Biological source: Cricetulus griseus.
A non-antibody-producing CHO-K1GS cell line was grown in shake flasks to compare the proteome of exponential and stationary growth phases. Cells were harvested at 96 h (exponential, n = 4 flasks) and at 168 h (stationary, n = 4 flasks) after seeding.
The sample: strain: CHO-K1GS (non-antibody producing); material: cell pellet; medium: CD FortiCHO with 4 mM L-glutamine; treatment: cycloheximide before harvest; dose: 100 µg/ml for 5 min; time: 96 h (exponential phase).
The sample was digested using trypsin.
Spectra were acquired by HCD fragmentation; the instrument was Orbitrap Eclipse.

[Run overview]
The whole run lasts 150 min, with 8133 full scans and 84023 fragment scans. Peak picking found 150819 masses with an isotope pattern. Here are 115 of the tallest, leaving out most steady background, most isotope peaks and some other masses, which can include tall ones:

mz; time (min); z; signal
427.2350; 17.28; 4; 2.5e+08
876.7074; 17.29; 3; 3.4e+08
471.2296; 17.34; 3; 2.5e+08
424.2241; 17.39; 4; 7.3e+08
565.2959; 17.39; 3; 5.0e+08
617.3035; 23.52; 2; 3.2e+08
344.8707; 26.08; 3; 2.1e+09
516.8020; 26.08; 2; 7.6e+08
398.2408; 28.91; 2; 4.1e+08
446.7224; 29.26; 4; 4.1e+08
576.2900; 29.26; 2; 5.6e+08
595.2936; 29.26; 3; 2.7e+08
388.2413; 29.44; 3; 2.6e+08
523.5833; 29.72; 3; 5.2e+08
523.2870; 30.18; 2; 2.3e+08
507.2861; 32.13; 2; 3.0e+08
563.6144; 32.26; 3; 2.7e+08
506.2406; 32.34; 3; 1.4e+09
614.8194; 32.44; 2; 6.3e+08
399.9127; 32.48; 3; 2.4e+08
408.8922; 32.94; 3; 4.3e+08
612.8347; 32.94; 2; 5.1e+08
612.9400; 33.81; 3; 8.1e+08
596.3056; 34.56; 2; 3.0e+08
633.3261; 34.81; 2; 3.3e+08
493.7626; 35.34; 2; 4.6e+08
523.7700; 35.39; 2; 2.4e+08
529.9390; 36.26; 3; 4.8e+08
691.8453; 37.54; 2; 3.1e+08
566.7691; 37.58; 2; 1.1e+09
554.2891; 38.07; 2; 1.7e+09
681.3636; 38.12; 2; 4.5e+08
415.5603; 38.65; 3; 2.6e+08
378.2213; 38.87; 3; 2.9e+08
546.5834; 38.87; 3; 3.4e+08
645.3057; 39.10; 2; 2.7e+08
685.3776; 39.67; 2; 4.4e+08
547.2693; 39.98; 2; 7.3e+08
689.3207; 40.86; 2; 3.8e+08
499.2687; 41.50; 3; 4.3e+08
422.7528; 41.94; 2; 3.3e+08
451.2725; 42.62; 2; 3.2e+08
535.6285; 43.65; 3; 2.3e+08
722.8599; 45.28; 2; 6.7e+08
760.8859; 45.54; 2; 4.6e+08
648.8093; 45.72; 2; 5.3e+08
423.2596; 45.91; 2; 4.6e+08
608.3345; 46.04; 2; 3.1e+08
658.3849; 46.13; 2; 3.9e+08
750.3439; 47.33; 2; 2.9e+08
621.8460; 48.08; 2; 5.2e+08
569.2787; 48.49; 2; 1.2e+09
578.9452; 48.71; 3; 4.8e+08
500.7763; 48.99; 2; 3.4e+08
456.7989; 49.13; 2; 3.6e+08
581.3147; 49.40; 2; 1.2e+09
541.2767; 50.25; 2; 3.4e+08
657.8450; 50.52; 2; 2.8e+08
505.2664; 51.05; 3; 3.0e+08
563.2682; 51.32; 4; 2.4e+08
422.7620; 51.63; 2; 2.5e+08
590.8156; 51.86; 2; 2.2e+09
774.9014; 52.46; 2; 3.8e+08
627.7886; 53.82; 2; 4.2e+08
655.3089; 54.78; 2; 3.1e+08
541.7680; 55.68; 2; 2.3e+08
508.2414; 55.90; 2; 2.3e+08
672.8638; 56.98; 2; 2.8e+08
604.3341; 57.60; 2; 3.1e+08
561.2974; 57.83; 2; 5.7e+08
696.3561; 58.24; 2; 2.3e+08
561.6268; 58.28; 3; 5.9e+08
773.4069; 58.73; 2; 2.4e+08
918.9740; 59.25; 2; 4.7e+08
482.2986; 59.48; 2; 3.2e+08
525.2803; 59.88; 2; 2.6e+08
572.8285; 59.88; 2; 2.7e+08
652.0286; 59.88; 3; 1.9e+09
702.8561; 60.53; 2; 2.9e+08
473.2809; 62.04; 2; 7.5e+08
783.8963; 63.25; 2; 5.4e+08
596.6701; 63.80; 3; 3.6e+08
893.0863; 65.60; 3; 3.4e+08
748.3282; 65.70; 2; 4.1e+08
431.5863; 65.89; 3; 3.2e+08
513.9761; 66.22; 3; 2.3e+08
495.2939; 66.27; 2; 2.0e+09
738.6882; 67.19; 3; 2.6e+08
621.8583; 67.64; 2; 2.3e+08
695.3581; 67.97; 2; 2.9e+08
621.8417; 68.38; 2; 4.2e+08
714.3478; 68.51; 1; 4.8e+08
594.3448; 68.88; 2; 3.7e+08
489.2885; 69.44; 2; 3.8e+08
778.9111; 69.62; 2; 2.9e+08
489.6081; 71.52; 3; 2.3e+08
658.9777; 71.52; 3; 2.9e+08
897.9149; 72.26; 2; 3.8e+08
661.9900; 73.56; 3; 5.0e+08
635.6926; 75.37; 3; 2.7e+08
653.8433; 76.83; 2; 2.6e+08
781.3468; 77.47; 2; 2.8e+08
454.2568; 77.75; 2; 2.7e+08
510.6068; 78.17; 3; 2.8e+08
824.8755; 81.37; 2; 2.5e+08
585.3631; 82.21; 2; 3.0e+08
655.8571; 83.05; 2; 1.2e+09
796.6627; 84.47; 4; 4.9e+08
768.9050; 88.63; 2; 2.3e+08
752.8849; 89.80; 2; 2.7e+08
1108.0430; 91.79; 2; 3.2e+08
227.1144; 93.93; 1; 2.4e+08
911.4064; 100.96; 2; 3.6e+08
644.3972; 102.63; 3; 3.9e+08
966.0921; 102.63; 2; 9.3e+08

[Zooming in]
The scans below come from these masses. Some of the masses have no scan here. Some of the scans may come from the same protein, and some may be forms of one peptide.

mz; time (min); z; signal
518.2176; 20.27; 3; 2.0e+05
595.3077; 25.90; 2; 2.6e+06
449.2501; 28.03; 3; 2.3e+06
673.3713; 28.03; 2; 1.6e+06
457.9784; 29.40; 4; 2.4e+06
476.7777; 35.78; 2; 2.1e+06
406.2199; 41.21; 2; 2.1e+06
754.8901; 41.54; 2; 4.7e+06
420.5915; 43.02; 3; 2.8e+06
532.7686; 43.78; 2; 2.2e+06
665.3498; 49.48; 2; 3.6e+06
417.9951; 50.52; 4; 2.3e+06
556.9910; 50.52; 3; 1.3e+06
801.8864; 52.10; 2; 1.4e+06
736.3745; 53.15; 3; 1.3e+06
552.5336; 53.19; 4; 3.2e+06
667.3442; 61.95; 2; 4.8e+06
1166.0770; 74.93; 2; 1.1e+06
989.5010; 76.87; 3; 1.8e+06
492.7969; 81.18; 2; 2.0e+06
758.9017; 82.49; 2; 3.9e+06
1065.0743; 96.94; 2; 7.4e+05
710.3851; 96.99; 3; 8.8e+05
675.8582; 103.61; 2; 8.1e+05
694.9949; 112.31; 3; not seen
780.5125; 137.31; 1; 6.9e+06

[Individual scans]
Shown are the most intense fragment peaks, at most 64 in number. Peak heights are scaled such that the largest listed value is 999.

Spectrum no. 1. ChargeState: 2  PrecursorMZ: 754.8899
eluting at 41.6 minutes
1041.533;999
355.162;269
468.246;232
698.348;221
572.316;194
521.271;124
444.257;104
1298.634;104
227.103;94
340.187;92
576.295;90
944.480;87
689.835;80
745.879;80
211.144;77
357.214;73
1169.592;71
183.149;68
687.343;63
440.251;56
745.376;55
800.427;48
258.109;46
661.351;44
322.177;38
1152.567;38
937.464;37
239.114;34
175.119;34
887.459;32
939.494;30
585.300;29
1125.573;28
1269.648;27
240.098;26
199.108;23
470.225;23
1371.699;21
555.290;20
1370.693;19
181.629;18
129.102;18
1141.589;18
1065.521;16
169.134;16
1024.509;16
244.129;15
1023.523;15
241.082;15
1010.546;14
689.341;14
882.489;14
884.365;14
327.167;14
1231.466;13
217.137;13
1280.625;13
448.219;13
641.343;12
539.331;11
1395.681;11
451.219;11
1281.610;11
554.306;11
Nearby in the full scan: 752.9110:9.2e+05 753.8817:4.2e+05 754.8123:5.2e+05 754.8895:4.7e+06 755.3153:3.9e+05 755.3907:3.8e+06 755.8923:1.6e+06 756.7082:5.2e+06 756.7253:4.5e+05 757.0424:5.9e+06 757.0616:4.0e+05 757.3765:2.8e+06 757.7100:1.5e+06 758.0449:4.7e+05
Sequence: LPEQPGSLDQPATR - 99%
Protein: Transport and Golgi organization protein 1 homolog (Mia3, A0A9J7JJW1)
Peaks accounted for: 175.119 is y1 +R, 444.257 is y4 +PAT, 572.316 is y5 +Q, 687.343 is y6 +D, 800.427 is y7 +L, 887.459 is y8 +S, 944.480 is y9 +G, 1041.533 is y10 +P, 521.271 is y10++, 1169.592 is y11 +Q, 585.300 is y11++, 1298.634 is y12 +E, 1395.681 is y13 +P, 698.348 is y13++, 211.144 is b2 +LP, 340.187 is b3 +E, 468.246 is b4 +Q, 937.464 is b9, 1065.521 is b10 +Q, 554.306 is y5-H2O, 555.290 is y5-NH3, 1023.523 is y10-H2O, 1024.509 is y10-NH3, 1152.567 is y11-NH3, 576.295 is y11-H2O++, 1280.625 is y12-H2O, 1281.610 is y12-NH3, 689.341 is y13-H2O++, 689.835 is y13-NH3++, 322.177 is b3-H2O, 451.219 is b4-NH3, 183.149 is a2, 440.251 is a4, 745.879 is parent-H2O++, 199.108 is int(PE-CO), 227.103 is int(PE), 240.098 is int(EQ-H2O), 258.109 is int(EQ), 355.162 is int(PEQ), 470.225 is int(PGSLD)

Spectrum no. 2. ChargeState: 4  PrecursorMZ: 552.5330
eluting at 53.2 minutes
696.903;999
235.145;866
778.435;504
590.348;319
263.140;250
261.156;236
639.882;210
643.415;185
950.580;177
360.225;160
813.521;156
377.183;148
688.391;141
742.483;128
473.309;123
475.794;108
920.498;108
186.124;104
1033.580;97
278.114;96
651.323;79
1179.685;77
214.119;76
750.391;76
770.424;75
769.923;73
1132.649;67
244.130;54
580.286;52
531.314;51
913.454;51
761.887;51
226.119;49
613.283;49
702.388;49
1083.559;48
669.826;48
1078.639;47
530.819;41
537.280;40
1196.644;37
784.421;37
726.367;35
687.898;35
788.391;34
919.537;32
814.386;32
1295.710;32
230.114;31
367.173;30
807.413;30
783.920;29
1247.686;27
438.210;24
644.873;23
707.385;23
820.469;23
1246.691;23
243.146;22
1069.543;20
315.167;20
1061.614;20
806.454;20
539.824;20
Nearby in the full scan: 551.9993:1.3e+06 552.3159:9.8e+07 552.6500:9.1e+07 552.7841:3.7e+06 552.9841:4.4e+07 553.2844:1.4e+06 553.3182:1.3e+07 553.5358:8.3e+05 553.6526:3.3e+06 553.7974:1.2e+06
Sequence: QESLGAVALLGDHQPDASKDR - 90%
Protein: Transport and Golgi organization protein 1 homolog (Mia3, A0A9J7JJW1)
Peaks accounted for: 788.391 is y7, 613.283 is y11++, 669.826 is y12++ +L, 726.367 is y13++ +L, 761.887 is y14++ +A, 230.114 is a2

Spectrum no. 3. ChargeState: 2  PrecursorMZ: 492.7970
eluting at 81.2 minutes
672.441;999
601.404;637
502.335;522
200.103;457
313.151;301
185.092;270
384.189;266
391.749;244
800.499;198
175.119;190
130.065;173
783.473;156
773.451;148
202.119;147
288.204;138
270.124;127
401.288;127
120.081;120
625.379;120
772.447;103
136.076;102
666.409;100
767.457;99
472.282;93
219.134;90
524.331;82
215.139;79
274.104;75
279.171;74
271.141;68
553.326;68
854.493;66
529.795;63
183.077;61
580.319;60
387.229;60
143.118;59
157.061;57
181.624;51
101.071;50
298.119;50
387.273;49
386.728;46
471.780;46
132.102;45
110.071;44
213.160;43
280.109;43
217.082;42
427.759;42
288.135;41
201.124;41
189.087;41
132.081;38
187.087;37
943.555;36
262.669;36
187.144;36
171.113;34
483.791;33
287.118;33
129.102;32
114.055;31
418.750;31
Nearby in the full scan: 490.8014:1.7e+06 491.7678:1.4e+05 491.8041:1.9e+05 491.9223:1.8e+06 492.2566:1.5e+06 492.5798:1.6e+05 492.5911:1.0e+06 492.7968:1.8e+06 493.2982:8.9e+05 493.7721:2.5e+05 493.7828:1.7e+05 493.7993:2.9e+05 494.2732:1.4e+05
Sequence: (ac)-AAQAVTLLR - 99%
Protein: 26S proteasome non-ATPase regulatory subunit 5 (Psmd5, A0A8C2LA61)
Peaks accounted for: 175.119 is y1 +R, 288.204 is y2 +L, 401.288 is y3 +L, 502.335 is y4 +T, 601.404 is y5 +V, 672.441 is y6 +A, 800.499 is y7 +Q, 114.055 is b1 +(ac)-A, 185.092 is b2 +A, 313.151 is b3 +Q, 384.189 is b4 +A, 783.473 is y7-NH3, 391.749 is y7-H2O++, 427.759 is y8-NH3++, 483.791 is parent-H2O++, 143.118 is int(AV-CO), 171.113 is int(AV), 187.144 is int(TL-CO), 200.103 is int(AQ), 201.124 is int(VT), 215.139 is int(TL), 271.141 is int(AQA), 101.071 is imm(Q)
Further peaks fit a co-eluting peptide: EWTDGLFTHVLR (3+), giving 387.273 is y3, 524.331 is y4, 625.379 is y5, 772.447 is y6

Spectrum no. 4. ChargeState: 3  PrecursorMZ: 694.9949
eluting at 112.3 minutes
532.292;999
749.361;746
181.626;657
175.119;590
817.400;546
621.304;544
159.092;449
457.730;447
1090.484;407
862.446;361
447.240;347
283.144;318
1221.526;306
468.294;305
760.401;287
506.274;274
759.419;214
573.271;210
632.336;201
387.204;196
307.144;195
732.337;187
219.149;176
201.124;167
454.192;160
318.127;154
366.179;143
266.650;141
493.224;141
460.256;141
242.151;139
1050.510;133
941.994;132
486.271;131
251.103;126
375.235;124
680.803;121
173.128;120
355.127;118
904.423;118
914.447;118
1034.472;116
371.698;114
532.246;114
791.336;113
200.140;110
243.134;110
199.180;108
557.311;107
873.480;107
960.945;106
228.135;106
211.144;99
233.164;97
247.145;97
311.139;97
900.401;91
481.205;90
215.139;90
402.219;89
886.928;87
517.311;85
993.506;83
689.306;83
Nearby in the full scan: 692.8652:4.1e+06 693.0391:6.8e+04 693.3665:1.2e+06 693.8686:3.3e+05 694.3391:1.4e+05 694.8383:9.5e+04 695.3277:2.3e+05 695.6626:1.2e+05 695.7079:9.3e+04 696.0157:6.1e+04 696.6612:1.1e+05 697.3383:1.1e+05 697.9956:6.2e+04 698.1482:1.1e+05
Sequence: YFDVHELEGMLQDMSIR - 99%
Protein: Transport and Golgi organization protein 1 homolog (Mia3, A0A9J7JJW1)
Peaks accounted for: 175.119 is y1 +R, 375.235 is y3 +SI, 506.274 is y4 +M, 621.304 is y5 +D, 749.361 is y6 +Q, 862.446 is y7 +L, 1050.510 is y9 +GM, 886.928 is y15++, 311.139 is b2 +YF, 791.336 is b6, 904.423 is b7 +L, 1090.484 is b9 +EG, 1221.526 is b10 +M, 732.337 is y6-NH3, 366.179 is y6-H2O++, 283.144 is a2, 481.205 is int(DVHE)

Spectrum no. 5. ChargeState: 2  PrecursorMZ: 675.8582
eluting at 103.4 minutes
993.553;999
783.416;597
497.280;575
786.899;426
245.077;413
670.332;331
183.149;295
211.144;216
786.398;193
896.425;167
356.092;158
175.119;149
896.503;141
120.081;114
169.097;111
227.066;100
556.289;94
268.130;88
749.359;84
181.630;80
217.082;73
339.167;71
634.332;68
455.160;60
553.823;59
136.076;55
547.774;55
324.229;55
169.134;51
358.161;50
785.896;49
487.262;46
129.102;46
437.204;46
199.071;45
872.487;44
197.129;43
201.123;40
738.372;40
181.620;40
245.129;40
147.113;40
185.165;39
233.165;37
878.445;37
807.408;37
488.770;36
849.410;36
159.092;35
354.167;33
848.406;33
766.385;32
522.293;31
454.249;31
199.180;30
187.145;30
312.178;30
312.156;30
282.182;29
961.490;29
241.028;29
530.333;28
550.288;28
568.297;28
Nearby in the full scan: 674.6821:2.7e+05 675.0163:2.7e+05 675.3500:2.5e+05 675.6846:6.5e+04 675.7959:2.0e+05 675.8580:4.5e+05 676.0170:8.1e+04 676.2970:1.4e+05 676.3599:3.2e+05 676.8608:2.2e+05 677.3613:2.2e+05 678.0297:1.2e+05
Sequence: EDLPIINSFFR - 99%
Protein: Transport and Golgi organization protein 1 homolog (Mia3, A0A9J7JJW1)
Peaks accounted for: 175.119 is y1 +R, 556.289 is y4 +SFF, 670.332 is y5 +N, 783.416 is y6 +I, 896.503 is y7 +I, 993.553 is y8 +P, 497.280 is y8++, 553.823 is y9++ +L, 245.077 is b2 +ED, 358.161 is b3 +L, 568.297 is b5 +PI, 766.385 is y6-NH3, 488.770 is y8-NH3++, 227.066 is b2-H2O, 437.204 is b4-H2O, 550.288 is b5-H2O, 217.082 is a2, 183.149 is int(LP-CO), 211.144 is int(LP), 324.229 is int(LPI), 120.081 is imm(F)

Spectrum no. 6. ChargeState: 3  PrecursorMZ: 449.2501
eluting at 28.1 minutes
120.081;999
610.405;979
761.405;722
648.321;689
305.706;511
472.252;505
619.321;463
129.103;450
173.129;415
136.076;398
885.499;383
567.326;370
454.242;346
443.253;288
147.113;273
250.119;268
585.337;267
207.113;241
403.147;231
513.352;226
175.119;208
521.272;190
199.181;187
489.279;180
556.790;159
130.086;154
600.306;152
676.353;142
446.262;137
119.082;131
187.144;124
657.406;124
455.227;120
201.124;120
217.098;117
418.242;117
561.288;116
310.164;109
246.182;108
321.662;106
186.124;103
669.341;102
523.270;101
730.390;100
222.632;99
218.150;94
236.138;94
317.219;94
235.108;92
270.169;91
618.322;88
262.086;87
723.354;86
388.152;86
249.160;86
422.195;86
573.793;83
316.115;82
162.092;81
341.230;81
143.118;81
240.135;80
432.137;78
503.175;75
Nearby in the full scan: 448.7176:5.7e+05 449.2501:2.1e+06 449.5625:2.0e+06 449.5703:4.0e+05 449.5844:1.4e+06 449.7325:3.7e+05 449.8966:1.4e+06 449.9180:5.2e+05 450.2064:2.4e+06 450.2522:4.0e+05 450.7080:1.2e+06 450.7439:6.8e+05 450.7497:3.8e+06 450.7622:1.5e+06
Sequence: KQNTILSDEAVK - 99%
Protein: Transport and Golgi organization protein 1 homolog (Mia3, A0A9J7JJW1)
Peaks accounted for: 147.113 is y1 +K, 246.182 is y2 +V, 317.219 is y3 +A, 446.262 is y4 +E, 561.288 is y5 +D, 648.321 is y6 +S, 761.405 is y7 +L, 472.252 is b4, 585.337 is b5 +I, 129.103 is y1-H2O, 130.086 is y1-NH3, 240.135 is b2-NH3, 120.081 is b2-H2O++, 454.242 is b4-H2O, 455.227 is b4-NH3, 567.326 is b5-H2O, 316.115 is int(DEA), 403.147 is int(SDEA)
Further peaks fit a co-eluting peptide: RLAPEYEAAATR (3+), giving 175.119 is y1, 341.230 is b3, 418.242 is y4, 489.279 is y5, 618.322 is y6, 730.390 is b6

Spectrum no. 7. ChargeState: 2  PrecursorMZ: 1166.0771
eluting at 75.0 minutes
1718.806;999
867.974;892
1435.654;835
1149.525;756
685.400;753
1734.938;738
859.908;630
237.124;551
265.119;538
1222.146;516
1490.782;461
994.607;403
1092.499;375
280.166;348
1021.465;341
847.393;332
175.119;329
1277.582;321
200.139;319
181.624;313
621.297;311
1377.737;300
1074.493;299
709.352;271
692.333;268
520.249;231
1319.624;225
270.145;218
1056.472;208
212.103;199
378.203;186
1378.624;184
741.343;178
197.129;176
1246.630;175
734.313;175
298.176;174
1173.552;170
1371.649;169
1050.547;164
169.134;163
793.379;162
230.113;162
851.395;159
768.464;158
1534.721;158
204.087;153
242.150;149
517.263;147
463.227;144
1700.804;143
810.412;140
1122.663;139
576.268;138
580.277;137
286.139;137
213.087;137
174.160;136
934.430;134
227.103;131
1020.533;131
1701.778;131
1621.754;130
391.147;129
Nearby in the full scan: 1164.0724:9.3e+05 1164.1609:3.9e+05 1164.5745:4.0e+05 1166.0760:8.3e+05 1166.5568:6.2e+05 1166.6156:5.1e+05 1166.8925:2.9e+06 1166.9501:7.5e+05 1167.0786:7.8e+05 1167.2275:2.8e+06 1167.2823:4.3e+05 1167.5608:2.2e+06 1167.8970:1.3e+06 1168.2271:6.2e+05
Sequence: TYLSEGPYYVKPVATTAVEGAD - 60% or anything else - 40%
Protein: 26S proteasome non-ATPase regulatory subunit 5 (Psmd5, A0A8C2LA61), if the peptide is right
Peaks accounted for: 391.147 is y4, 265.119 is b2 +TY, 378.203 is b3 +L, 1173.552 is b10, 576.268 is b5-H2O, 1056.472 is b9-H2O, 237.124 is a2
Further peaks fit a co-eluting peptide: NIPGFSSSGNISSAPVTYPSVGTQGANNTATGSNSR (3+), giving 175.119 is y1, 463.227 is y4, 520.249 is y5, 621.297 is y6, 692.333 is y7, 793.379 is y8, 847.393 is b9, 1021.465 is y10, 1092.499 is y11, 1149.525 is y12, 1277.582 is y13, 1319.624 is b14, 1435.654 is y15, 1534.721 is y16, 1621.754 is y17, 1718.806 is y18

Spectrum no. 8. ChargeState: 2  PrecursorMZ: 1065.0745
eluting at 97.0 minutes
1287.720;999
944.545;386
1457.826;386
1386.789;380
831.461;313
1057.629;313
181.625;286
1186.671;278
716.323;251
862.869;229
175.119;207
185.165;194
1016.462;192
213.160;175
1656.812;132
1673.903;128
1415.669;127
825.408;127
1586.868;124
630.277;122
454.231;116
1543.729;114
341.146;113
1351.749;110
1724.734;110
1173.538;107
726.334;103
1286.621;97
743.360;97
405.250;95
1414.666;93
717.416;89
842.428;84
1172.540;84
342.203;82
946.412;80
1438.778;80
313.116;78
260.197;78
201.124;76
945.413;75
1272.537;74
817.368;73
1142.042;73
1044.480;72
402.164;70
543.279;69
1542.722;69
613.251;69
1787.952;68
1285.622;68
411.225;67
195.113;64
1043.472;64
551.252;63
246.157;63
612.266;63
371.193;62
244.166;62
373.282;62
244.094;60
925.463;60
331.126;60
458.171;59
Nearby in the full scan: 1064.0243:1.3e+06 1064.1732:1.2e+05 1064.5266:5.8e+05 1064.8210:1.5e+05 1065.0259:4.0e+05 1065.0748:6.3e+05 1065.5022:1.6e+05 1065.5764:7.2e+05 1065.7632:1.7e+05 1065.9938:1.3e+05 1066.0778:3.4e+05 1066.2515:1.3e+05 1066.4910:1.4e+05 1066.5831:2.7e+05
Sequence: IVENSEAVTEILNNTELLK - 99%
Protein: 26S proteasome non-ATPase regulatory subunit 5 (Psmd5, A0A8C2LA61)
Peaks accounted for: 260.197 is y2 +LK, 373.282 is y3 +L, 717.416 is y6 +NTE, 831.461 is y7 +N, 944.545 is y8 +L, 1057.629 is y9 +I, 1186.671 is y10 +E, 1287.720 is y11 +T, 1386.789 is y12 +V, 1457.826 is y13 +A, 1586.868 is y14 +E, 1673.903 is y15 +S, 1787.952 is y16 +N, 213.160 is b2 +IV, 342.203 is b3 +E, 543.279 is b5 +NS, 743.360 is b7 +EA, 842.428 is b8 +V, 726.334 is b7-NH3, 825.408 is b8-NH3, 925.463 is b9-H2O, 185.165 is a2, 201.124 is int(VT), 244.094 is int(EN), 313.116 is int(ENS-H2O), 331.126 is int(ENS), 402.164 is int(NSEA)

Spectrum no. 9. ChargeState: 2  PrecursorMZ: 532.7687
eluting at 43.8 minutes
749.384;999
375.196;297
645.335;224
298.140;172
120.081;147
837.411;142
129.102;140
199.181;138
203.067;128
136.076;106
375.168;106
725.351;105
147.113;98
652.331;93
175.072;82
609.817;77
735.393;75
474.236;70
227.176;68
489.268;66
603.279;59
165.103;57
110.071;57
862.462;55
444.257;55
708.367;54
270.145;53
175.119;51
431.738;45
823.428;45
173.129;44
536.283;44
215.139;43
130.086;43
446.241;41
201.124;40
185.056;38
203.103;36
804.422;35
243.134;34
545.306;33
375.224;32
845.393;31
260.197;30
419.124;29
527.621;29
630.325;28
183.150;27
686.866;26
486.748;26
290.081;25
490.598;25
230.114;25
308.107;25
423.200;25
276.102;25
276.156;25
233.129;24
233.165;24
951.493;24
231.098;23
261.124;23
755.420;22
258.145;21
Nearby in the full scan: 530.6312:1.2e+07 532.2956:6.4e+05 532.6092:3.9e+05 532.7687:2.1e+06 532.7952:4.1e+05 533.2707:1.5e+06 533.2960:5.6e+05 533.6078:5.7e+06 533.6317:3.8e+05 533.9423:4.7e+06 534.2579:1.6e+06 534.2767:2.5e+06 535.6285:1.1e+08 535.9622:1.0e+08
Sequence: DSLPYNVEK - 99%
Protein: Transport and Golgi organization protein 1 homolog (Mia3, A0A9J7JJW1)
Peaks accounted for: 147.113 is y1 +K, 276.156 is y2 +E, 375.224 is y3 +V, 489.268 is y4 +N, 652.331 is y5 +Y, 749.384 is y6 +P, 375.196 is y6++, 862.462 is y7 +L, 431.738 is y7++, 203.067 is b2 +DS, 129.102 is y1-H2O, 130.086 is y1-NH3, 258.145 is y2-H2O, 185.056 is b2-H2O, 298.140 is b3-H2O, 175.072 is a2, 173.129 is int(SL-CO), 201.124 is int(SL), 233.129 is int(PY-CO), 261.124 is int(PY), 375.168 is int(PYN), 474.236 is int(PYNV), 603.279 is int(PYNVE), 136.076 is imm(Y)

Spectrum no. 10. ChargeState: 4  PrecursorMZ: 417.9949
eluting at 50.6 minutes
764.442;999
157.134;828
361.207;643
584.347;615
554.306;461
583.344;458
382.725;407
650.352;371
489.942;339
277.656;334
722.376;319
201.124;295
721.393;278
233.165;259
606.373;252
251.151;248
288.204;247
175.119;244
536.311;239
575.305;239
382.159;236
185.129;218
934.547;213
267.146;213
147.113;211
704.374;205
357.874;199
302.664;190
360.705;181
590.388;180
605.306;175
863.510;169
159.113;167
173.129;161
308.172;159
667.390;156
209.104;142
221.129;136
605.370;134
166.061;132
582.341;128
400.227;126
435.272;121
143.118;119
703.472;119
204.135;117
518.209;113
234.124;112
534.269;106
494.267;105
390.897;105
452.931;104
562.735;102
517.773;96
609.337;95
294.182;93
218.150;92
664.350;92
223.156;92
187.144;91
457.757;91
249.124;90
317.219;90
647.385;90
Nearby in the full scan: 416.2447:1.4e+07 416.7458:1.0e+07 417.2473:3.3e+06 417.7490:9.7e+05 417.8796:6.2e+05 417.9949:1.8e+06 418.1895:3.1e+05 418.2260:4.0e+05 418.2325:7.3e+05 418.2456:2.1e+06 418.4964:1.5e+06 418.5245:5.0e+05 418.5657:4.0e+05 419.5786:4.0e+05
Sequence: ALQSVVHAVPLHELR - 99%
Protein: 26S proteasome non-ATPase regulatory subunit 5 (Psmd5, A0A8C2LA61)
Peaks accounted for: 175.119 is y1 +R, 288.204 is y2 +L, 554.306 is y4 +HE, 277.656 is y4++, 667.390 is y5 +L, 764.442 is y6 +P, 382.725 is y6++, 863.510 is y7 +V, 934.547 is y8 +A, 536.311 is y9++ +H, 357.874 is y9+++, 390.897 is y10+++ +V, 452.931 is y12+++ +SV, 185.129 is b2 +AL, 157.134 is a2, 308.172 is int(VHA)

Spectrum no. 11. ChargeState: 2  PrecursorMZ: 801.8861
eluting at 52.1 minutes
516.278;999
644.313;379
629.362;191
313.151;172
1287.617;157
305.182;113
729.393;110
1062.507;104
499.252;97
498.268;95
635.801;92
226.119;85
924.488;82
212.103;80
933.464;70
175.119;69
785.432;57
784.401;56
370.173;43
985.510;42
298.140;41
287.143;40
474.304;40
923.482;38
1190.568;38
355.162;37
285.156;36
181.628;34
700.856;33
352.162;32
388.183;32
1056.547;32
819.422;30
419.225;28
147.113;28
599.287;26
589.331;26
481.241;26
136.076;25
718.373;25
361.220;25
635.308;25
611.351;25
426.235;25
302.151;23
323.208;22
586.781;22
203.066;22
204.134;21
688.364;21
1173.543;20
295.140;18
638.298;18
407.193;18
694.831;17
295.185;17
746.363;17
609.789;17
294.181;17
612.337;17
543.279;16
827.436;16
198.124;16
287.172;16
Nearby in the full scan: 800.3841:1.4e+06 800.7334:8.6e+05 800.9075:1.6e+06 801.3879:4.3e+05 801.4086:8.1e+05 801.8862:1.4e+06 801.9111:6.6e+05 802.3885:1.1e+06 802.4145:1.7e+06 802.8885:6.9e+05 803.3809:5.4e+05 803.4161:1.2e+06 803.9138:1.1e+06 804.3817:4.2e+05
Sequence: DSLPQENTEDLSVR - 99%
Protein: Transport and Golgi organization protein 1 homolog (Mia3, A0A9J7JJW1)
Peaks accounted for: 175.119 is y1 +R, 361.220 is y3 +SV, 474.304 is y4 +L, 589.331 is y5 +D, 718.373 is y6 +E, 819.422 is y7 +T, 933.464 is y8 +N, 1062.507 is y9 +E, 1190.568 is y10 +Q, 1287.617 is y11 +P, 644.313 is y11++, 700.856 is y12++ +L, 203.066 is b2 +DS, 1173.543 is y10-NH3, 586.781 is y10-H2O++, 635.308 is y11-H2O++, 635.801 is y11-NH3++, 298.140 is b3-H2O, 355.162 is int(PQE), 426.235 is int(SLPQ)

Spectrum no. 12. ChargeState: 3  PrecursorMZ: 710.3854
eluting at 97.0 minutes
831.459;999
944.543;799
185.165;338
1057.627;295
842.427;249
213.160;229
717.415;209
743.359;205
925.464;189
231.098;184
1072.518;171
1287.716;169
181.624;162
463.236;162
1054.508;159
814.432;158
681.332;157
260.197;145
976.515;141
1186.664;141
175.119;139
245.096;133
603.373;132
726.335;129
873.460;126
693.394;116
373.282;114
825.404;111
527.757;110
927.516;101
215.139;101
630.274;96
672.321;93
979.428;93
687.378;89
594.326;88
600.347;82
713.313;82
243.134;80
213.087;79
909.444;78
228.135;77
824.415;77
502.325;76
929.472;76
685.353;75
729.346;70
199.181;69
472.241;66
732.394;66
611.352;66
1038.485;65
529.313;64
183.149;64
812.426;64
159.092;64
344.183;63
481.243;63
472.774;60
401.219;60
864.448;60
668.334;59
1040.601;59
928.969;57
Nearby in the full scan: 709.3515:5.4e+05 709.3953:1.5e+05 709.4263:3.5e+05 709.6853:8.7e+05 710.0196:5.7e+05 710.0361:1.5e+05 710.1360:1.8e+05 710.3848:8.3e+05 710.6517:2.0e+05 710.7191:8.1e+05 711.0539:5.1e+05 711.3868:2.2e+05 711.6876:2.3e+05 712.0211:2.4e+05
The same neutral mass as scan 8, in a different charge state and at about the same time. Shared peaks include scan 8's y2, y3, y6, y7, y8, y9, y10 and y11.
Sequence: IVENSEAVTEILNNTELLK - 99%
Protein: 26S proteasome non-ATPase regulatory subunit 5 (Psmd5, A0A8C2LA61)
Peaks accounted for: 260.197 is y2 +LK, 373.282 is y3 +L, 502.325 is y4 +E, 603.373 is y5 +T, 717.415 is y6 +N, 831.459 is y7 +N, 944.543 is y8 +L, 472.774 is y8++, 1057.627 is y9 +I, 529.313 is y9++, 1186.664 is y10 +E, 1287.716 is y11 +T, 213.160 is b2 +IV, 672.321 is b6, 743.359 is b7 +A, 842.427 is b8 +V, 1072.518 is b10 +TE, 814.432 is y7-NH3, 927.516 is y8-NH3, 1040.601 is y9-NH3, 726.335 is b7-NH3, 824.415 is b8-H2O, 825.404 is b8-NH3, 925.464 is b9-H2O, 1054.508 is b10-H2O, 185.165 is a2, 213.087 is int(TE-H2O), 215.139 is int(EI-CO), 228.135 is int(LN), 231.098 is int(TE), 243.134 is int(EI), 344.183 is int(TEI)

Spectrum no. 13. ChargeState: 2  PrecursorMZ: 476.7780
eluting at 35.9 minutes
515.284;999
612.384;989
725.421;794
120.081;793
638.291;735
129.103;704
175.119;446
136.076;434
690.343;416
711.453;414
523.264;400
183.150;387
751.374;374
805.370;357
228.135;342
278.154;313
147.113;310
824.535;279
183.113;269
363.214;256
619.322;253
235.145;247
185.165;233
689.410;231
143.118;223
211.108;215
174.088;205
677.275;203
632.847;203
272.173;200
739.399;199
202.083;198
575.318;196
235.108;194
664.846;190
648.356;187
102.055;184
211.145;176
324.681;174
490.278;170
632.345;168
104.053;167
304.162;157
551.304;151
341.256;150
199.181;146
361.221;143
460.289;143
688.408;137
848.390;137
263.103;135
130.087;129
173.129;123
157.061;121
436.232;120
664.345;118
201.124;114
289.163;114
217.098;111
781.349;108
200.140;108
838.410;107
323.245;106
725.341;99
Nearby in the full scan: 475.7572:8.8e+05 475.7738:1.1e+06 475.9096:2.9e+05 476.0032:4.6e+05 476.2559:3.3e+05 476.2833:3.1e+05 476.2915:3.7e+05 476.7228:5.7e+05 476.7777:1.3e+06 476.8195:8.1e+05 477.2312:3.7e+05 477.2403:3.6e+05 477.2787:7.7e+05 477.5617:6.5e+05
Sequence: LNPLPAAEK - 90%
Protein: Transport and Golgi organization protein 1 homolog (Mia3, A0A9J7JJW1)
Peaks accounted for: 147.113 is y1 +K, 515.284 is y5, 725.421 is y7 +PL, 363.214 is y7++, 228.135 is b2 +LN, 129.103 is y1-H2O, 130.087 is y1-NH3, 211.108 is b2-NH3, 200.140 is a2, 102.055 is imm(E)
Further peaks fit a co-eluting peptide: FDDDVVSR (2+), giving 175.119 is y1, 263.103 is b2, 361.221 is y3, 460.289 is y4, 575.318 is y5, 690.343 is y6, 805.370 is y7

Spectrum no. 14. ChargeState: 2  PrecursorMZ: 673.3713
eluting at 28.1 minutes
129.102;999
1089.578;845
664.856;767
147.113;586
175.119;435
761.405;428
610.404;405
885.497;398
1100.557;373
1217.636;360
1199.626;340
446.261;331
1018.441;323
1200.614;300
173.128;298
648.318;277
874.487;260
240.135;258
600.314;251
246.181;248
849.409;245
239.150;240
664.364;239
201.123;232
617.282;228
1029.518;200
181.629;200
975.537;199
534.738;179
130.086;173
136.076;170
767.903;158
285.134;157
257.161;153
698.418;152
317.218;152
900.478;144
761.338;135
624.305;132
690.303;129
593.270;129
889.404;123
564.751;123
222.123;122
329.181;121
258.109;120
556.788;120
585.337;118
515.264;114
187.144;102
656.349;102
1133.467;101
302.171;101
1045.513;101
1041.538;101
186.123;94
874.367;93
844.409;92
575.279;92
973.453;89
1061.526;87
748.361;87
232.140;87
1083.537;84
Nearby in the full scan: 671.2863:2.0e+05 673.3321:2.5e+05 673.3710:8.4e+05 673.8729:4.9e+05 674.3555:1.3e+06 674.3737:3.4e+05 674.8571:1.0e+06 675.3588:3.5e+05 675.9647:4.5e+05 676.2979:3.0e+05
Same neutral mass as scan 6, in a different charge state and at about the same time. Recurring here: scan 6's b5, y1, y2, y3, y4, y6 and y7.
Sequence: KQNTILSDEAVK - 99%
Protein: Transport and Golgi organization protein 1 homolog (Mia3, A0A9J7JJW1)
Peaks accounted for: 147.113 is y1 +K, 246.181 is y2 +V, 317.218 is y3 +A, 446.261 is y4 +E, 648.318 is y6 +SD, 761.405 is y7 +L, 874.487 is y8 +I, 975.537 is y9 +T, 1089.578 is y10 +N, 1217.636 is y11 +Q, 257.161 is b2 +KQ, 585.337 is b5 +NTI, 698.418 is b6 +L, 900.478 is b8 +SD, 1029.518 is b9 +E, 515.264 is b9++, 1100.557 is b10 +A, 1199.626 is b11 +V, 600.314 is b11++, 129.102 is y1-H2O, 130.086 is y1-NH3, 1200.614 is y11-NH3, 239.150 is b2-H2O, 240.135 is b2-NH3, 1083.537 is b10-NH3, 664.364 is parent-H2O++, 664.856 is parent-NH3++
Further peaks fit a co-eluting peptide: SLQEQADAAEER (2+), giving 175.119 is y1, 201.123 is b2, 329.181 is b3, 575.279 is y5, 690.303 is y6, 761.338 is y7, 889.404 is y8, 1018.441 is y9

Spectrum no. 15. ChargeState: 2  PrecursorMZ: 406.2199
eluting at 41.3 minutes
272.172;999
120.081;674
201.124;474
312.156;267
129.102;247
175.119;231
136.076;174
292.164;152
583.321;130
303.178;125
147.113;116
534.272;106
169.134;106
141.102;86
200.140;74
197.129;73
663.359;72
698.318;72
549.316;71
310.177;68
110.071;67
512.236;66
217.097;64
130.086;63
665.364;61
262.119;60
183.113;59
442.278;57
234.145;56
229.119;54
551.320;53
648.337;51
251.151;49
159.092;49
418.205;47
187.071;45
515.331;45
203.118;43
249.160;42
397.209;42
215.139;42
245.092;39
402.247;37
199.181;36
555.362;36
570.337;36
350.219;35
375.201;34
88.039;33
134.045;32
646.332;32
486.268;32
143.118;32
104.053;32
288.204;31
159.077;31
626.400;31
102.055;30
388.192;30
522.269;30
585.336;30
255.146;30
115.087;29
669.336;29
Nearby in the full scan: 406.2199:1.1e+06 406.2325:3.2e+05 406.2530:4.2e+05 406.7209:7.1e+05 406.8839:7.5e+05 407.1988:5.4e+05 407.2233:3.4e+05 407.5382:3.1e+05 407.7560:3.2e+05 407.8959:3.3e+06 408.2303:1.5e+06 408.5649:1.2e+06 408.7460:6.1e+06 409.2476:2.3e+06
Sequence: DLPVDPR - 85% or anything else - 15%
Protein: Transport and Golgi organization protein 1 homolog (Mia3, A0A9J7JJW1)
Peaks accounted for: 175.119 is y1 +R, 272.172 is y2 +P, 486.268 is y4 +VD, 583.321 is y5 +P, 292.164 is y5++, 229.119 is b2 +DL, 255.146 is y2-NH3, 88.039 is a1, 201.124 is a2, 312.156 is int(PVD)

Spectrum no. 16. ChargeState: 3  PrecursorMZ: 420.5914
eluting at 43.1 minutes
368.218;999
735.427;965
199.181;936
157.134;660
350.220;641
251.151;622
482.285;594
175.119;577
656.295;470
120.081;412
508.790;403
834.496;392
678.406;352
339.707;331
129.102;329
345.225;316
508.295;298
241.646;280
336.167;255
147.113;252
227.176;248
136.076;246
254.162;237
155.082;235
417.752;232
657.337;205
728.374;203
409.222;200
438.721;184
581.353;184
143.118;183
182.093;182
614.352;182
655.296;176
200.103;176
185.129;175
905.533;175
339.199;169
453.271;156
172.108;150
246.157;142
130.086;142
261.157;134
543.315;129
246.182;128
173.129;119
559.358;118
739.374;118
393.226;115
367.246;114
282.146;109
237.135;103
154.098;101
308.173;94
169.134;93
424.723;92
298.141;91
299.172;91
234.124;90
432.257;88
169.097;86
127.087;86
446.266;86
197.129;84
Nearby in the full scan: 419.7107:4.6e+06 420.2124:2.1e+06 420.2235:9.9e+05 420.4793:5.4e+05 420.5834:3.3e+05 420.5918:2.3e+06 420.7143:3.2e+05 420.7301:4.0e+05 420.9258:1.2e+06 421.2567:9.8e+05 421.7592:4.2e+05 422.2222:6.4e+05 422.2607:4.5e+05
Sequence: LLQAVGPVHVAR - 99%
Protein: 26S proteasome non-ATPase regulatory subunit 5 (Psmd5, A0A8C2LA61)
Peaks accounted for: 175.119 is y1 +R, 246.157 is y2 +A, 345.225 is y3 +V, 482.285 is y4 +H, 241.646 is y4++, 581.353 is y5 +V, 678.406 is y6 +P, 339.707 is y6++, 735.427 is y7 +G, 368.218 is y7++, 834.496 is y8 +V, 417.752 is y8++, 905.533 is y9 +A, 453.271 is y9++, 227.176 is b2 +LL, 508.790 is y10-NH3++, 199.181 is a2, 127.087 is int(GP-CO), 155.082 is int(GP), 169.134 is int(PV-CO), 172.108 is int(QA-CO), 197.129 is int(PV), 200.103 is int(QA), 237.135 is int(VH), 299.172 is int(QAV), 308.173 is int(HVA)

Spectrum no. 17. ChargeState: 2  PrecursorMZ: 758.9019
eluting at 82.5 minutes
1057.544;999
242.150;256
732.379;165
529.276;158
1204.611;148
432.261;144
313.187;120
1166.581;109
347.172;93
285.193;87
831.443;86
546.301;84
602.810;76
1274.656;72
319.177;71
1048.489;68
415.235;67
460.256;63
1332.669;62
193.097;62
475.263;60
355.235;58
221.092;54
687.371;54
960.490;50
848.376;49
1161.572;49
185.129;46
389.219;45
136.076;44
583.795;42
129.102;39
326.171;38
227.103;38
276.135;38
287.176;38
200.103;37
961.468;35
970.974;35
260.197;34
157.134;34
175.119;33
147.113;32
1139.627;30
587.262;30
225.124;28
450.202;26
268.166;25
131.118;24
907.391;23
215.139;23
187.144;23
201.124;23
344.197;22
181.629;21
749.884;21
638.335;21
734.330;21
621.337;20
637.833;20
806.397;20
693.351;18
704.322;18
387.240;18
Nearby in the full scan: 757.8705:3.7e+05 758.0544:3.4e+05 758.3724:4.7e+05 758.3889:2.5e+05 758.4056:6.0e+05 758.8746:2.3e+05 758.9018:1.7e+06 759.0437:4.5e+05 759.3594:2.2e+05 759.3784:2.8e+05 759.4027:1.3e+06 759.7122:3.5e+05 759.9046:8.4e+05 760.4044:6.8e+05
Sequence: LAGAFPEVWAGSVGR - 99%
Protein: Transport and Golgi organization protein 1 homolog (Mia3, A0A9J7JJW1)
Peaks accounted for: 175.119 is y1 +R, 475.263 is y5, 546.301 is y6 +A, 732.379 is y7 +W, 831.443 is y8 +V, 960.490 is y9 +E, 1057.544 is y10 +P, 529.276 is y10++, 1204.611 is y11 +F, 602.810 is y11++, 638.335 is y12++ +A, 1332.669 is y13 +G, 185.129 is b2 +LA, 242.150 is b3 +G, 313.187 is b4 +A, 460.256 is b5 +F, 693.351 is y14-H2O++, 157.134 is a2, 285.193 is a4, 432.261 is a5, 200.103 is int(AGA), 227.103 is int(PE), 276.135 is int(GAF), 326.171 is int(PEV), 347.172 is int(AGAF)
Further peaks fit a co-eluting peptide: LQLLSNLFHGMDK (2+), giving 147.113 is y1, 355.235 is b3, 450.202 is y4, 587.262 is y5, 734.330 is y6, 1048.489 is y9, 1161.572 is y10, 1274.656 is y11

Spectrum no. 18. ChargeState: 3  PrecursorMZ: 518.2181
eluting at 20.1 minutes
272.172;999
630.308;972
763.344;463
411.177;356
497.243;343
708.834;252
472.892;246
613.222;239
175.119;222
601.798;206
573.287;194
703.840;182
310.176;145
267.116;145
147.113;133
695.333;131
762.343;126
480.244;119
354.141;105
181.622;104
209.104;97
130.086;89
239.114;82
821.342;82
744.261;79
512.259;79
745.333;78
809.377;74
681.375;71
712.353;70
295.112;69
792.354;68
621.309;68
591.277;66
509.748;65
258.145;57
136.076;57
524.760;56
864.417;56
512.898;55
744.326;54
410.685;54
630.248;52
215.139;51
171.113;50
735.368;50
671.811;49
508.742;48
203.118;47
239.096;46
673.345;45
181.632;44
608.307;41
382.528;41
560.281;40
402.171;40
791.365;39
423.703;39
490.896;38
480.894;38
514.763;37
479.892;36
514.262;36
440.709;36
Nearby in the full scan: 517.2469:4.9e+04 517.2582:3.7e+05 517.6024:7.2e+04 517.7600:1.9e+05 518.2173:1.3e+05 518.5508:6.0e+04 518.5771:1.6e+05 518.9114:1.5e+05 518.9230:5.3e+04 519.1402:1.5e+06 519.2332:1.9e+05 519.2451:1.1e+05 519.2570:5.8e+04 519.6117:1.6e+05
Sequence: AHDSSDMNSQGFEK - 99%
Protein: Transport and Golgi organization protein 1 homolog (Mia3, A0A9J7JJW1)
Peaks accounted for: 147.113 is y1 +K, 480.244 is y4 +GFE, 608.307 is y5 +Q, 695.333 is y6 +S, 809.377 is y7 +N, 209.104 is b2 +AH, 613.222 is b6, 744.261 is b7 +M, 130.086 is y1-NH3, 258.145 is y2-H2O, 591.277 is y5-NH3, 791.365 is y7-H2O, 792.354 is y7-NH3

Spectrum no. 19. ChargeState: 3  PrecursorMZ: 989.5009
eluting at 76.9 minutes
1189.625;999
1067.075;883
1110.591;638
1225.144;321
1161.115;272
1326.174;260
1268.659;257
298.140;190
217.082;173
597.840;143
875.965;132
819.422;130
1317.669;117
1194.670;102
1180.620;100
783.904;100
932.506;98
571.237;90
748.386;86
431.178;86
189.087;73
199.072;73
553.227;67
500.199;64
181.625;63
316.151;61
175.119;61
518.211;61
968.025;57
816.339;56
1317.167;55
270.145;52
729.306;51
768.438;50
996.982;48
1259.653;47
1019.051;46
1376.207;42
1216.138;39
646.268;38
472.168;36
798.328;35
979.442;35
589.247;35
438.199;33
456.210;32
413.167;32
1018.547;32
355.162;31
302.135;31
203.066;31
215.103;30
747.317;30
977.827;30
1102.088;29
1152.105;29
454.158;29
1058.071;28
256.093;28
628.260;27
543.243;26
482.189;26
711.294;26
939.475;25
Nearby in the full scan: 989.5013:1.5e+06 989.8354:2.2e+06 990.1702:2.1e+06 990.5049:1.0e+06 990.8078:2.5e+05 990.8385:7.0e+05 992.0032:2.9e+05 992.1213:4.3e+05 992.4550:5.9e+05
Sequence: DTVDSAGTSPTALLAAGEDAGAARPGAGTPLR - 99%
Protein: Tumor protein p63-regulated gene 1-like protein isoform X2 (Tprg1l, A0A3L7I9N6)
Peaks accounted for: 175.119 is y1 +R, 768.438 is y8, 1194.670 is y13, 597.840 is y13++, 748.386 is y16++ +GED, 783.904 is y17++ +A, 819.422 is y18++ +A, 875.965 is y19++ +L, 932.506 is y20++ +L, 968.025 is y21++ +A, 1018.547 is y22++ +T, 1067.075 is y23++ +P, 1110.591 is y24++ +S, 1161.115 is y25++ +T, 1189.625 is y26++ +G, 1225.144 is y27++ +A, 1268.659 is y28++ +S, 1326.174 is y29++ +D, 217.082 is b2 +DT, 316.151 is b3 +V, 431.178 is b4 +D, 518.211 is b5 +S, 589.247 is b6 +A, 646.268 is b7 +G, 747.317 is b8 +T, 1058.071 is y23-H2O++, 1102.088 is y24-NH3++, 1152.105 is y25-H2O++, 1180.620 is y26-H2O++, 1216.138 is y27-H2O++, 1259.653 is y28-H2O++, 1317.167 is y29-H2O++, 1317.669 is y29-NH3++, 199.072 is b2-H2O, 298.140 is b3-H2O, 413.167 is b4-H2O, 500.199 is b5-H2O, 571.237 is b6-H2O, 628.260 is b7-H2O, 729.306 is b8-H2O, 816.339 is b9-H2O, 189.087 is a2, 203.066 is int(DS), 215.103 is int(VD), 270.145 is int(PTA), 302.135 is int(VDS), 1019.051 is y22++ iso1

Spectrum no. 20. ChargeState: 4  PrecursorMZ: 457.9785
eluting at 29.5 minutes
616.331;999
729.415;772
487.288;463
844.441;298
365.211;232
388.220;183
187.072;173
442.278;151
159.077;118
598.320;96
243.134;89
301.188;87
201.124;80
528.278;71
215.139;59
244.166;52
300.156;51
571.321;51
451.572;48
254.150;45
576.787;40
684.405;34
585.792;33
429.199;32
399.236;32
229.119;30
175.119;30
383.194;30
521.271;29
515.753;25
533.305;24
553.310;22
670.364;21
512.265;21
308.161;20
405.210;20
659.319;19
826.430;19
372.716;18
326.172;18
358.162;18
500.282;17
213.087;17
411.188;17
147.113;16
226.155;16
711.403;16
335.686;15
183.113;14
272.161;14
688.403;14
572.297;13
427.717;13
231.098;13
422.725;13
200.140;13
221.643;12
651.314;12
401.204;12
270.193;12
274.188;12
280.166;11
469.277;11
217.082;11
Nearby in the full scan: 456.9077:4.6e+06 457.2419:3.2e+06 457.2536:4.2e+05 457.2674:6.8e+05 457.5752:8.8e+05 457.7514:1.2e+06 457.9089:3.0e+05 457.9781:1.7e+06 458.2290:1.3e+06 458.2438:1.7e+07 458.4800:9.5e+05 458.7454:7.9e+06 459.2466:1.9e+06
Sequence: RIEEMEEELHKTER - 90%
Protein: Transport and Golgi organization protein 1 homolog (Mia3, A0A9J7JJW1)
Peaks accounted for: 175.119 is y1 +R, 405.210 is y3 +TE, 533.305 is y4 +K, 670.364 is y5 +H, 335.686 is y5++, 521.271 is y8++ +EEL, 585.792 is y9++ +E, 651.314 is y10++ +M, 270.193 is b2 +RI, 399.236 is b3 +E, 528.278 is b4 +E, 659.319 is b5 +M, 512.265 is y8-H2O++, 576.787 is y9-H2O++, 500.282 is a4
Further peaks fit a co-eluting peptide: ADIEVSGPK (2+), giving 147.113 is y1, 187.072 is b2, 244.166 is y2, 300.156 is b3, 301.188 is y3, 388.220 is y4, 429.199 is b4, 487.288 is y5, 616.331 is y6, 729.415 is y7, 844.441 is y8

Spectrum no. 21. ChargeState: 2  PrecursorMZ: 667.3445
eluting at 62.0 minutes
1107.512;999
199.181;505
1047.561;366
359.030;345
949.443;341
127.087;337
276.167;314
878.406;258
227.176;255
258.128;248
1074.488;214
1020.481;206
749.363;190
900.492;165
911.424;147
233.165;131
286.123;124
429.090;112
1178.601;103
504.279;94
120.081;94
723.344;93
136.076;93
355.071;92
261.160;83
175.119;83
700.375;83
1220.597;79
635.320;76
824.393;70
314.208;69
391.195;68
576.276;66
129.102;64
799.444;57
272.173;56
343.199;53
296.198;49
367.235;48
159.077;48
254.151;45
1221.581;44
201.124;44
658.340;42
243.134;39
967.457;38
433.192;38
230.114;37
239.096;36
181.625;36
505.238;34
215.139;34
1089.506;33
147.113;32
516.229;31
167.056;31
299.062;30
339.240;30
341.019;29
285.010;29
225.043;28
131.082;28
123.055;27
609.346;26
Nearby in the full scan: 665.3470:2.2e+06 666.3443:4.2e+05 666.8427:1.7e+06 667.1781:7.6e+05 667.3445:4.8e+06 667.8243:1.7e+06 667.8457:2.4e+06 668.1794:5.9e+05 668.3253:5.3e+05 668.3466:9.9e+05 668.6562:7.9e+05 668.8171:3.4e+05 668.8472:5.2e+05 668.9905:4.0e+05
Sequence: ILSAAENMLDTR - 99%
Protein: Transport and Golgi organization protein 1 homolog (Mia3, A0A9J7JJW1)
Peaks accounted for: 175.119 is y1 +R, 276.167 is y2 +T, 391.195 is y3 +D, 504.279 is y4 +L, 635.320 is y5 +M, 749.363 is y6 +N, 878.406 is y7 +E, 949.443 is y8 +A, 1020.481 is y9 +A, 1107.512 is y10 +S, 1220.597 is y11 +L, 227.176 is b2 +IL, 314.208 is b3 +S, 1089.506 is y10-H2O, 296.198 is b3-H2O, 367.235 is b4-H2O, 199.181 is a2, 658.340 is parent-H2O++, 131.082 is int(SA-CO), 159.077 is int(SA), 201.124 is int(LS), 230.114 is int(SAA), 343.199 is int(LSAA)
Further peaks fit a co-eluting peptide: LFYSTFATNDR (2+), giving 261.160 is b2, 505.238 is y4, 576.276 is y5, 723.344 is y6, 824.393 is y7, 911.424 is y8, 1074.488 is y9

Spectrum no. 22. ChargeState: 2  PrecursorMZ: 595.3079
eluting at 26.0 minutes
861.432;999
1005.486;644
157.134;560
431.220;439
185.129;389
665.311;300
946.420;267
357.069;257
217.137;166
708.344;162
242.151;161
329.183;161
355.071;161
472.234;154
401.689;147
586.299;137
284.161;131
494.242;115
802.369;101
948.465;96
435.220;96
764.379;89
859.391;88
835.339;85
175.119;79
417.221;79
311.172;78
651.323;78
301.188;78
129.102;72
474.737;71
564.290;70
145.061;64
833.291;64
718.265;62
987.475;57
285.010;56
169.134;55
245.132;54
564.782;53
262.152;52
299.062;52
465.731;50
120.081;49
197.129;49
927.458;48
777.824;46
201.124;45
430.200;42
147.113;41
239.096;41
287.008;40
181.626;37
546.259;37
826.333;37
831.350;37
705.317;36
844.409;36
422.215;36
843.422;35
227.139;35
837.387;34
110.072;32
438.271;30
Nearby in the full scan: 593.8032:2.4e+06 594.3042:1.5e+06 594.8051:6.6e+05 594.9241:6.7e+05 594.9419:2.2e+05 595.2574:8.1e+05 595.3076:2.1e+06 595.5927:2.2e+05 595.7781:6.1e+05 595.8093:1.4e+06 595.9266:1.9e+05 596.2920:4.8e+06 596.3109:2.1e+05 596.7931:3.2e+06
Sequence: ALGSPVTESNSK - 99%
Protein: Transport and Golgi organization protein 1 homolog (Mia3, A0A9J7JJW1)
Peaks accounted for: 147.113 is y1 +K, 435.220 is y4 +SNS, 665.311 is y6 +TE, 764.379 is y7 +V, 861.432 is y8 +P, 431.220 is y8++, 948.465 is y9 +S, 474.737 is y9++, 1005.486 is y10 +G, 185.129 is b2 +AL, 242.151 is b3 +G, 329.183 is b4 +S, 129.102 is y1-H2O, 843.422 is y8-H2O, 844.409 is y8-NH3, 422.215 is y8-H2O++, 465.731 is y9-H2O++, 987.475 is y10-H2O, 494.242 is y10-H2O++, 311.172 is b4-H2O, 157.134 is a2, 301.188 is a4, 586.299 is parent-H2O++, 145.061 is int(GS), 169.134 is int(PV-CO), 197.129 is int(PV), 201.124 is int(VT), 284.161 is int(SPV)
Further peaks fit a co-eluting peptide: IDDRDSEDEGSFNQR (3+), giving 175.119 is y1, 417.221 is y3, 564.290 is y4, 651.323 is y5, 708.344 is y6, 831.350 is b7, 837.387 is y7

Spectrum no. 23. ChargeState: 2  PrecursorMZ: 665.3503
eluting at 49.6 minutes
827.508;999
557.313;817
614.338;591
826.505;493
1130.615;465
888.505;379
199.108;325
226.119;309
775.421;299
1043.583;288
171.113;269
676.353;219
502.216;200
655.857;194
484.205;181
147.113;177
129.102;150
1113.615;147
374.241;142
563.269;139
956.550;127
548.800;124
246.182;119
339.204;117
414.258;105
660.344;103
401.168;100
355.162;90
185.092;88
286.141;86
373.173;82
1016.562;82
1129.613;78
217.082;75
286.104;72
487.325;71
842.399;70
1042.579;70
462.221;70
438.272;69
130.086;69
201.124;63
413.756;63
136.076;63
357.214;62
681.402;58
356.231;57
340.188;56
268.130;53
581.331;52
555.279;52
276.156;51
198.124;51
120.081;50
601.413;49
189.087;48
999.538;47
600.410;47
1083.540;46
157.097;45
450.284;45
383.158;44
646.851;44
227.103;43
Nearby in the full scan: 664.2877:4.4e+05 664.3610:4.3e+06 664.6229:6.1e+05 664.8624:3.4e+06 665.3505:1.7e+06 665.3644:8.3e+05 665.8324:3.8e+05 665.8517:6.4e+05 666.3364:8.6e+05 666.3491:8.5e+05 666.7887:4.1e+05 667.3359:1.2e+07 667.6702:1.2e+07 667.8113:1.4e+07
Sequence: TDPQLVITGEEK - 99%
Protein: Transport and Golgi organization protein 1 homolog (Mia3, A0A9J7JJW1)
Peaks accounted for: 147.113 is y1 +K, 276.156 is y2 +E, 462.221 is y4 +GE, 563.269 is y5 +T, 676.353 is y6 +I, 775.421 is y7 +V, 888.505 is y8 +L, 1016.562 is y9 +Q, 1113.615 is y10 +P, 557.313 is y10++, 217.082 is b2 +TD, 555.279 is b5 +PQL, 129.102 is y1-H2O, 130.086 is y1-NH3, 999.538 is y9-NH3, 548.800 is y10-NH3++, 189.087 is a2, 286.141 is a3, 339.204 is int(PQL), 438.272 is int(PQLV)
Further peaks fit a co-eluting peptide: TPSSEPELIQVK (2+), giving 199.108 is b2, 246.182 is y2, 373.173 is b4, 374.241 is y3, 487.325 is y4, 502.216 is b5, 600.410 is y5, 826.505 is y7, 1042.579 is y9, 1129.613 is y10

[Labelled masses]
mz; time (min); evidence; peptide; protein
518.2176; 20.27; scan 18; AHDSSDMNSQGFEK; Mia3
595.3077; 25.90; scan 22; ALGSPVTESNSK; Mia3
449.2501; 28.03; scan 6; KQNTILSDEAVK; Mia3
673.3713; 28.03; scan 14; KQNTILSDEAVK; Mia3
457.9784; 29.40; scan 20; RIEEMEEELHKTER; Mia3
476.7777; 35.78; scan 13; LNPLPAAEK; Mia3
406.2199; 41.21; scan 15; DLPVDPR; Mia3
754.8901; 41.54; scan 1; LPEQPGSLDQPATR; Mia3
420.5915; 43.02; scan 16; LLQAVGPVHVAR; Psmd5
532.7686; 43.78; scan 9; DSLPYNVEK; Mia3
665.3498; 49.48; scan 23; TDPQLVITGEEK; Mia3
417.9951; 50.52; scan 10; ALQSVVHAVPLHELR; Psmd5
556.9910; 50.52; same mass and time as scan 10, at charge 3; ALQSVVHAVPLHELR; Psmd5
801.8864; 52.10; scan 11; DSLPQENTEDLSVR; Mia3
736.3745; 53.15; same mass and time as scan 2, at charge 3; QESLGAVALLGDHQPDASKDR; Mia3
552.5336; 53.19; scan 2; QESLGAVALLGDHQPDASKDR; Mia3
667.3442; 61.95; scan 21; ILSAAENMLDTR; Mia3
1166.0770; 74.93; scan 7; TYLSEGPYYVKPVATTAVEGAD (uncertain); Psmd5, if the peptide is right
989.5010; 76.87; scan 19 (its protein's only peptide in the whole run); DTVDSAGTSPTALLAAGEDAGAARPGAGTPLR; Tprg1l (rests on one peptide)
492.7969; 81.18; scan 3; (ac)-AAQAVTLLR; Psmd5
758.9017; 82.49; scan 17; LAGAFPEVWAGSVGR; Mia3
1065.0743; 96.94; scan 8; IVENSEAVTEILNNTELLK; Psmd5
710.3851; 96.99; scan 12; IVENSEAVTEILNNTELLK; Psmd5
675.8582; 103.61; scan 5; EDLPIINSFFR; Mia3
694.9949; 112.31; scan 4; YFDVHELEGMLQDMSIR; Mia3
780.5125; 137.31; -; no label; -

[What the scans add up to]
- Scans 1, 2, 4, 5, 6, 9, 11, 13, 14, 15, 17, 18, 20, 21, 22 and 23: 15 peptides of Transport and Golgi organization protein 1 homolog (Mia3, A0A9J7JJW1). These scans cover residues 78-92, 464-475, 504-512, 558-590, 717-730, 888-898, 909-925, 932-940, 953-964, 1030-1057, 1281-1292, 1600-1613 and 1876-1882 of its 1957 residues.
- Scans 3, 8, 10, 12 and 16: 4 peptides of 26S proteasome non-ATPase regulatory subunit 5 (Psmd5, A0A8C2LA61). These scans cover residues 2-10, 24-38, 71-82 and 110-128 of its 504 residues. Scan 7 may belong here too.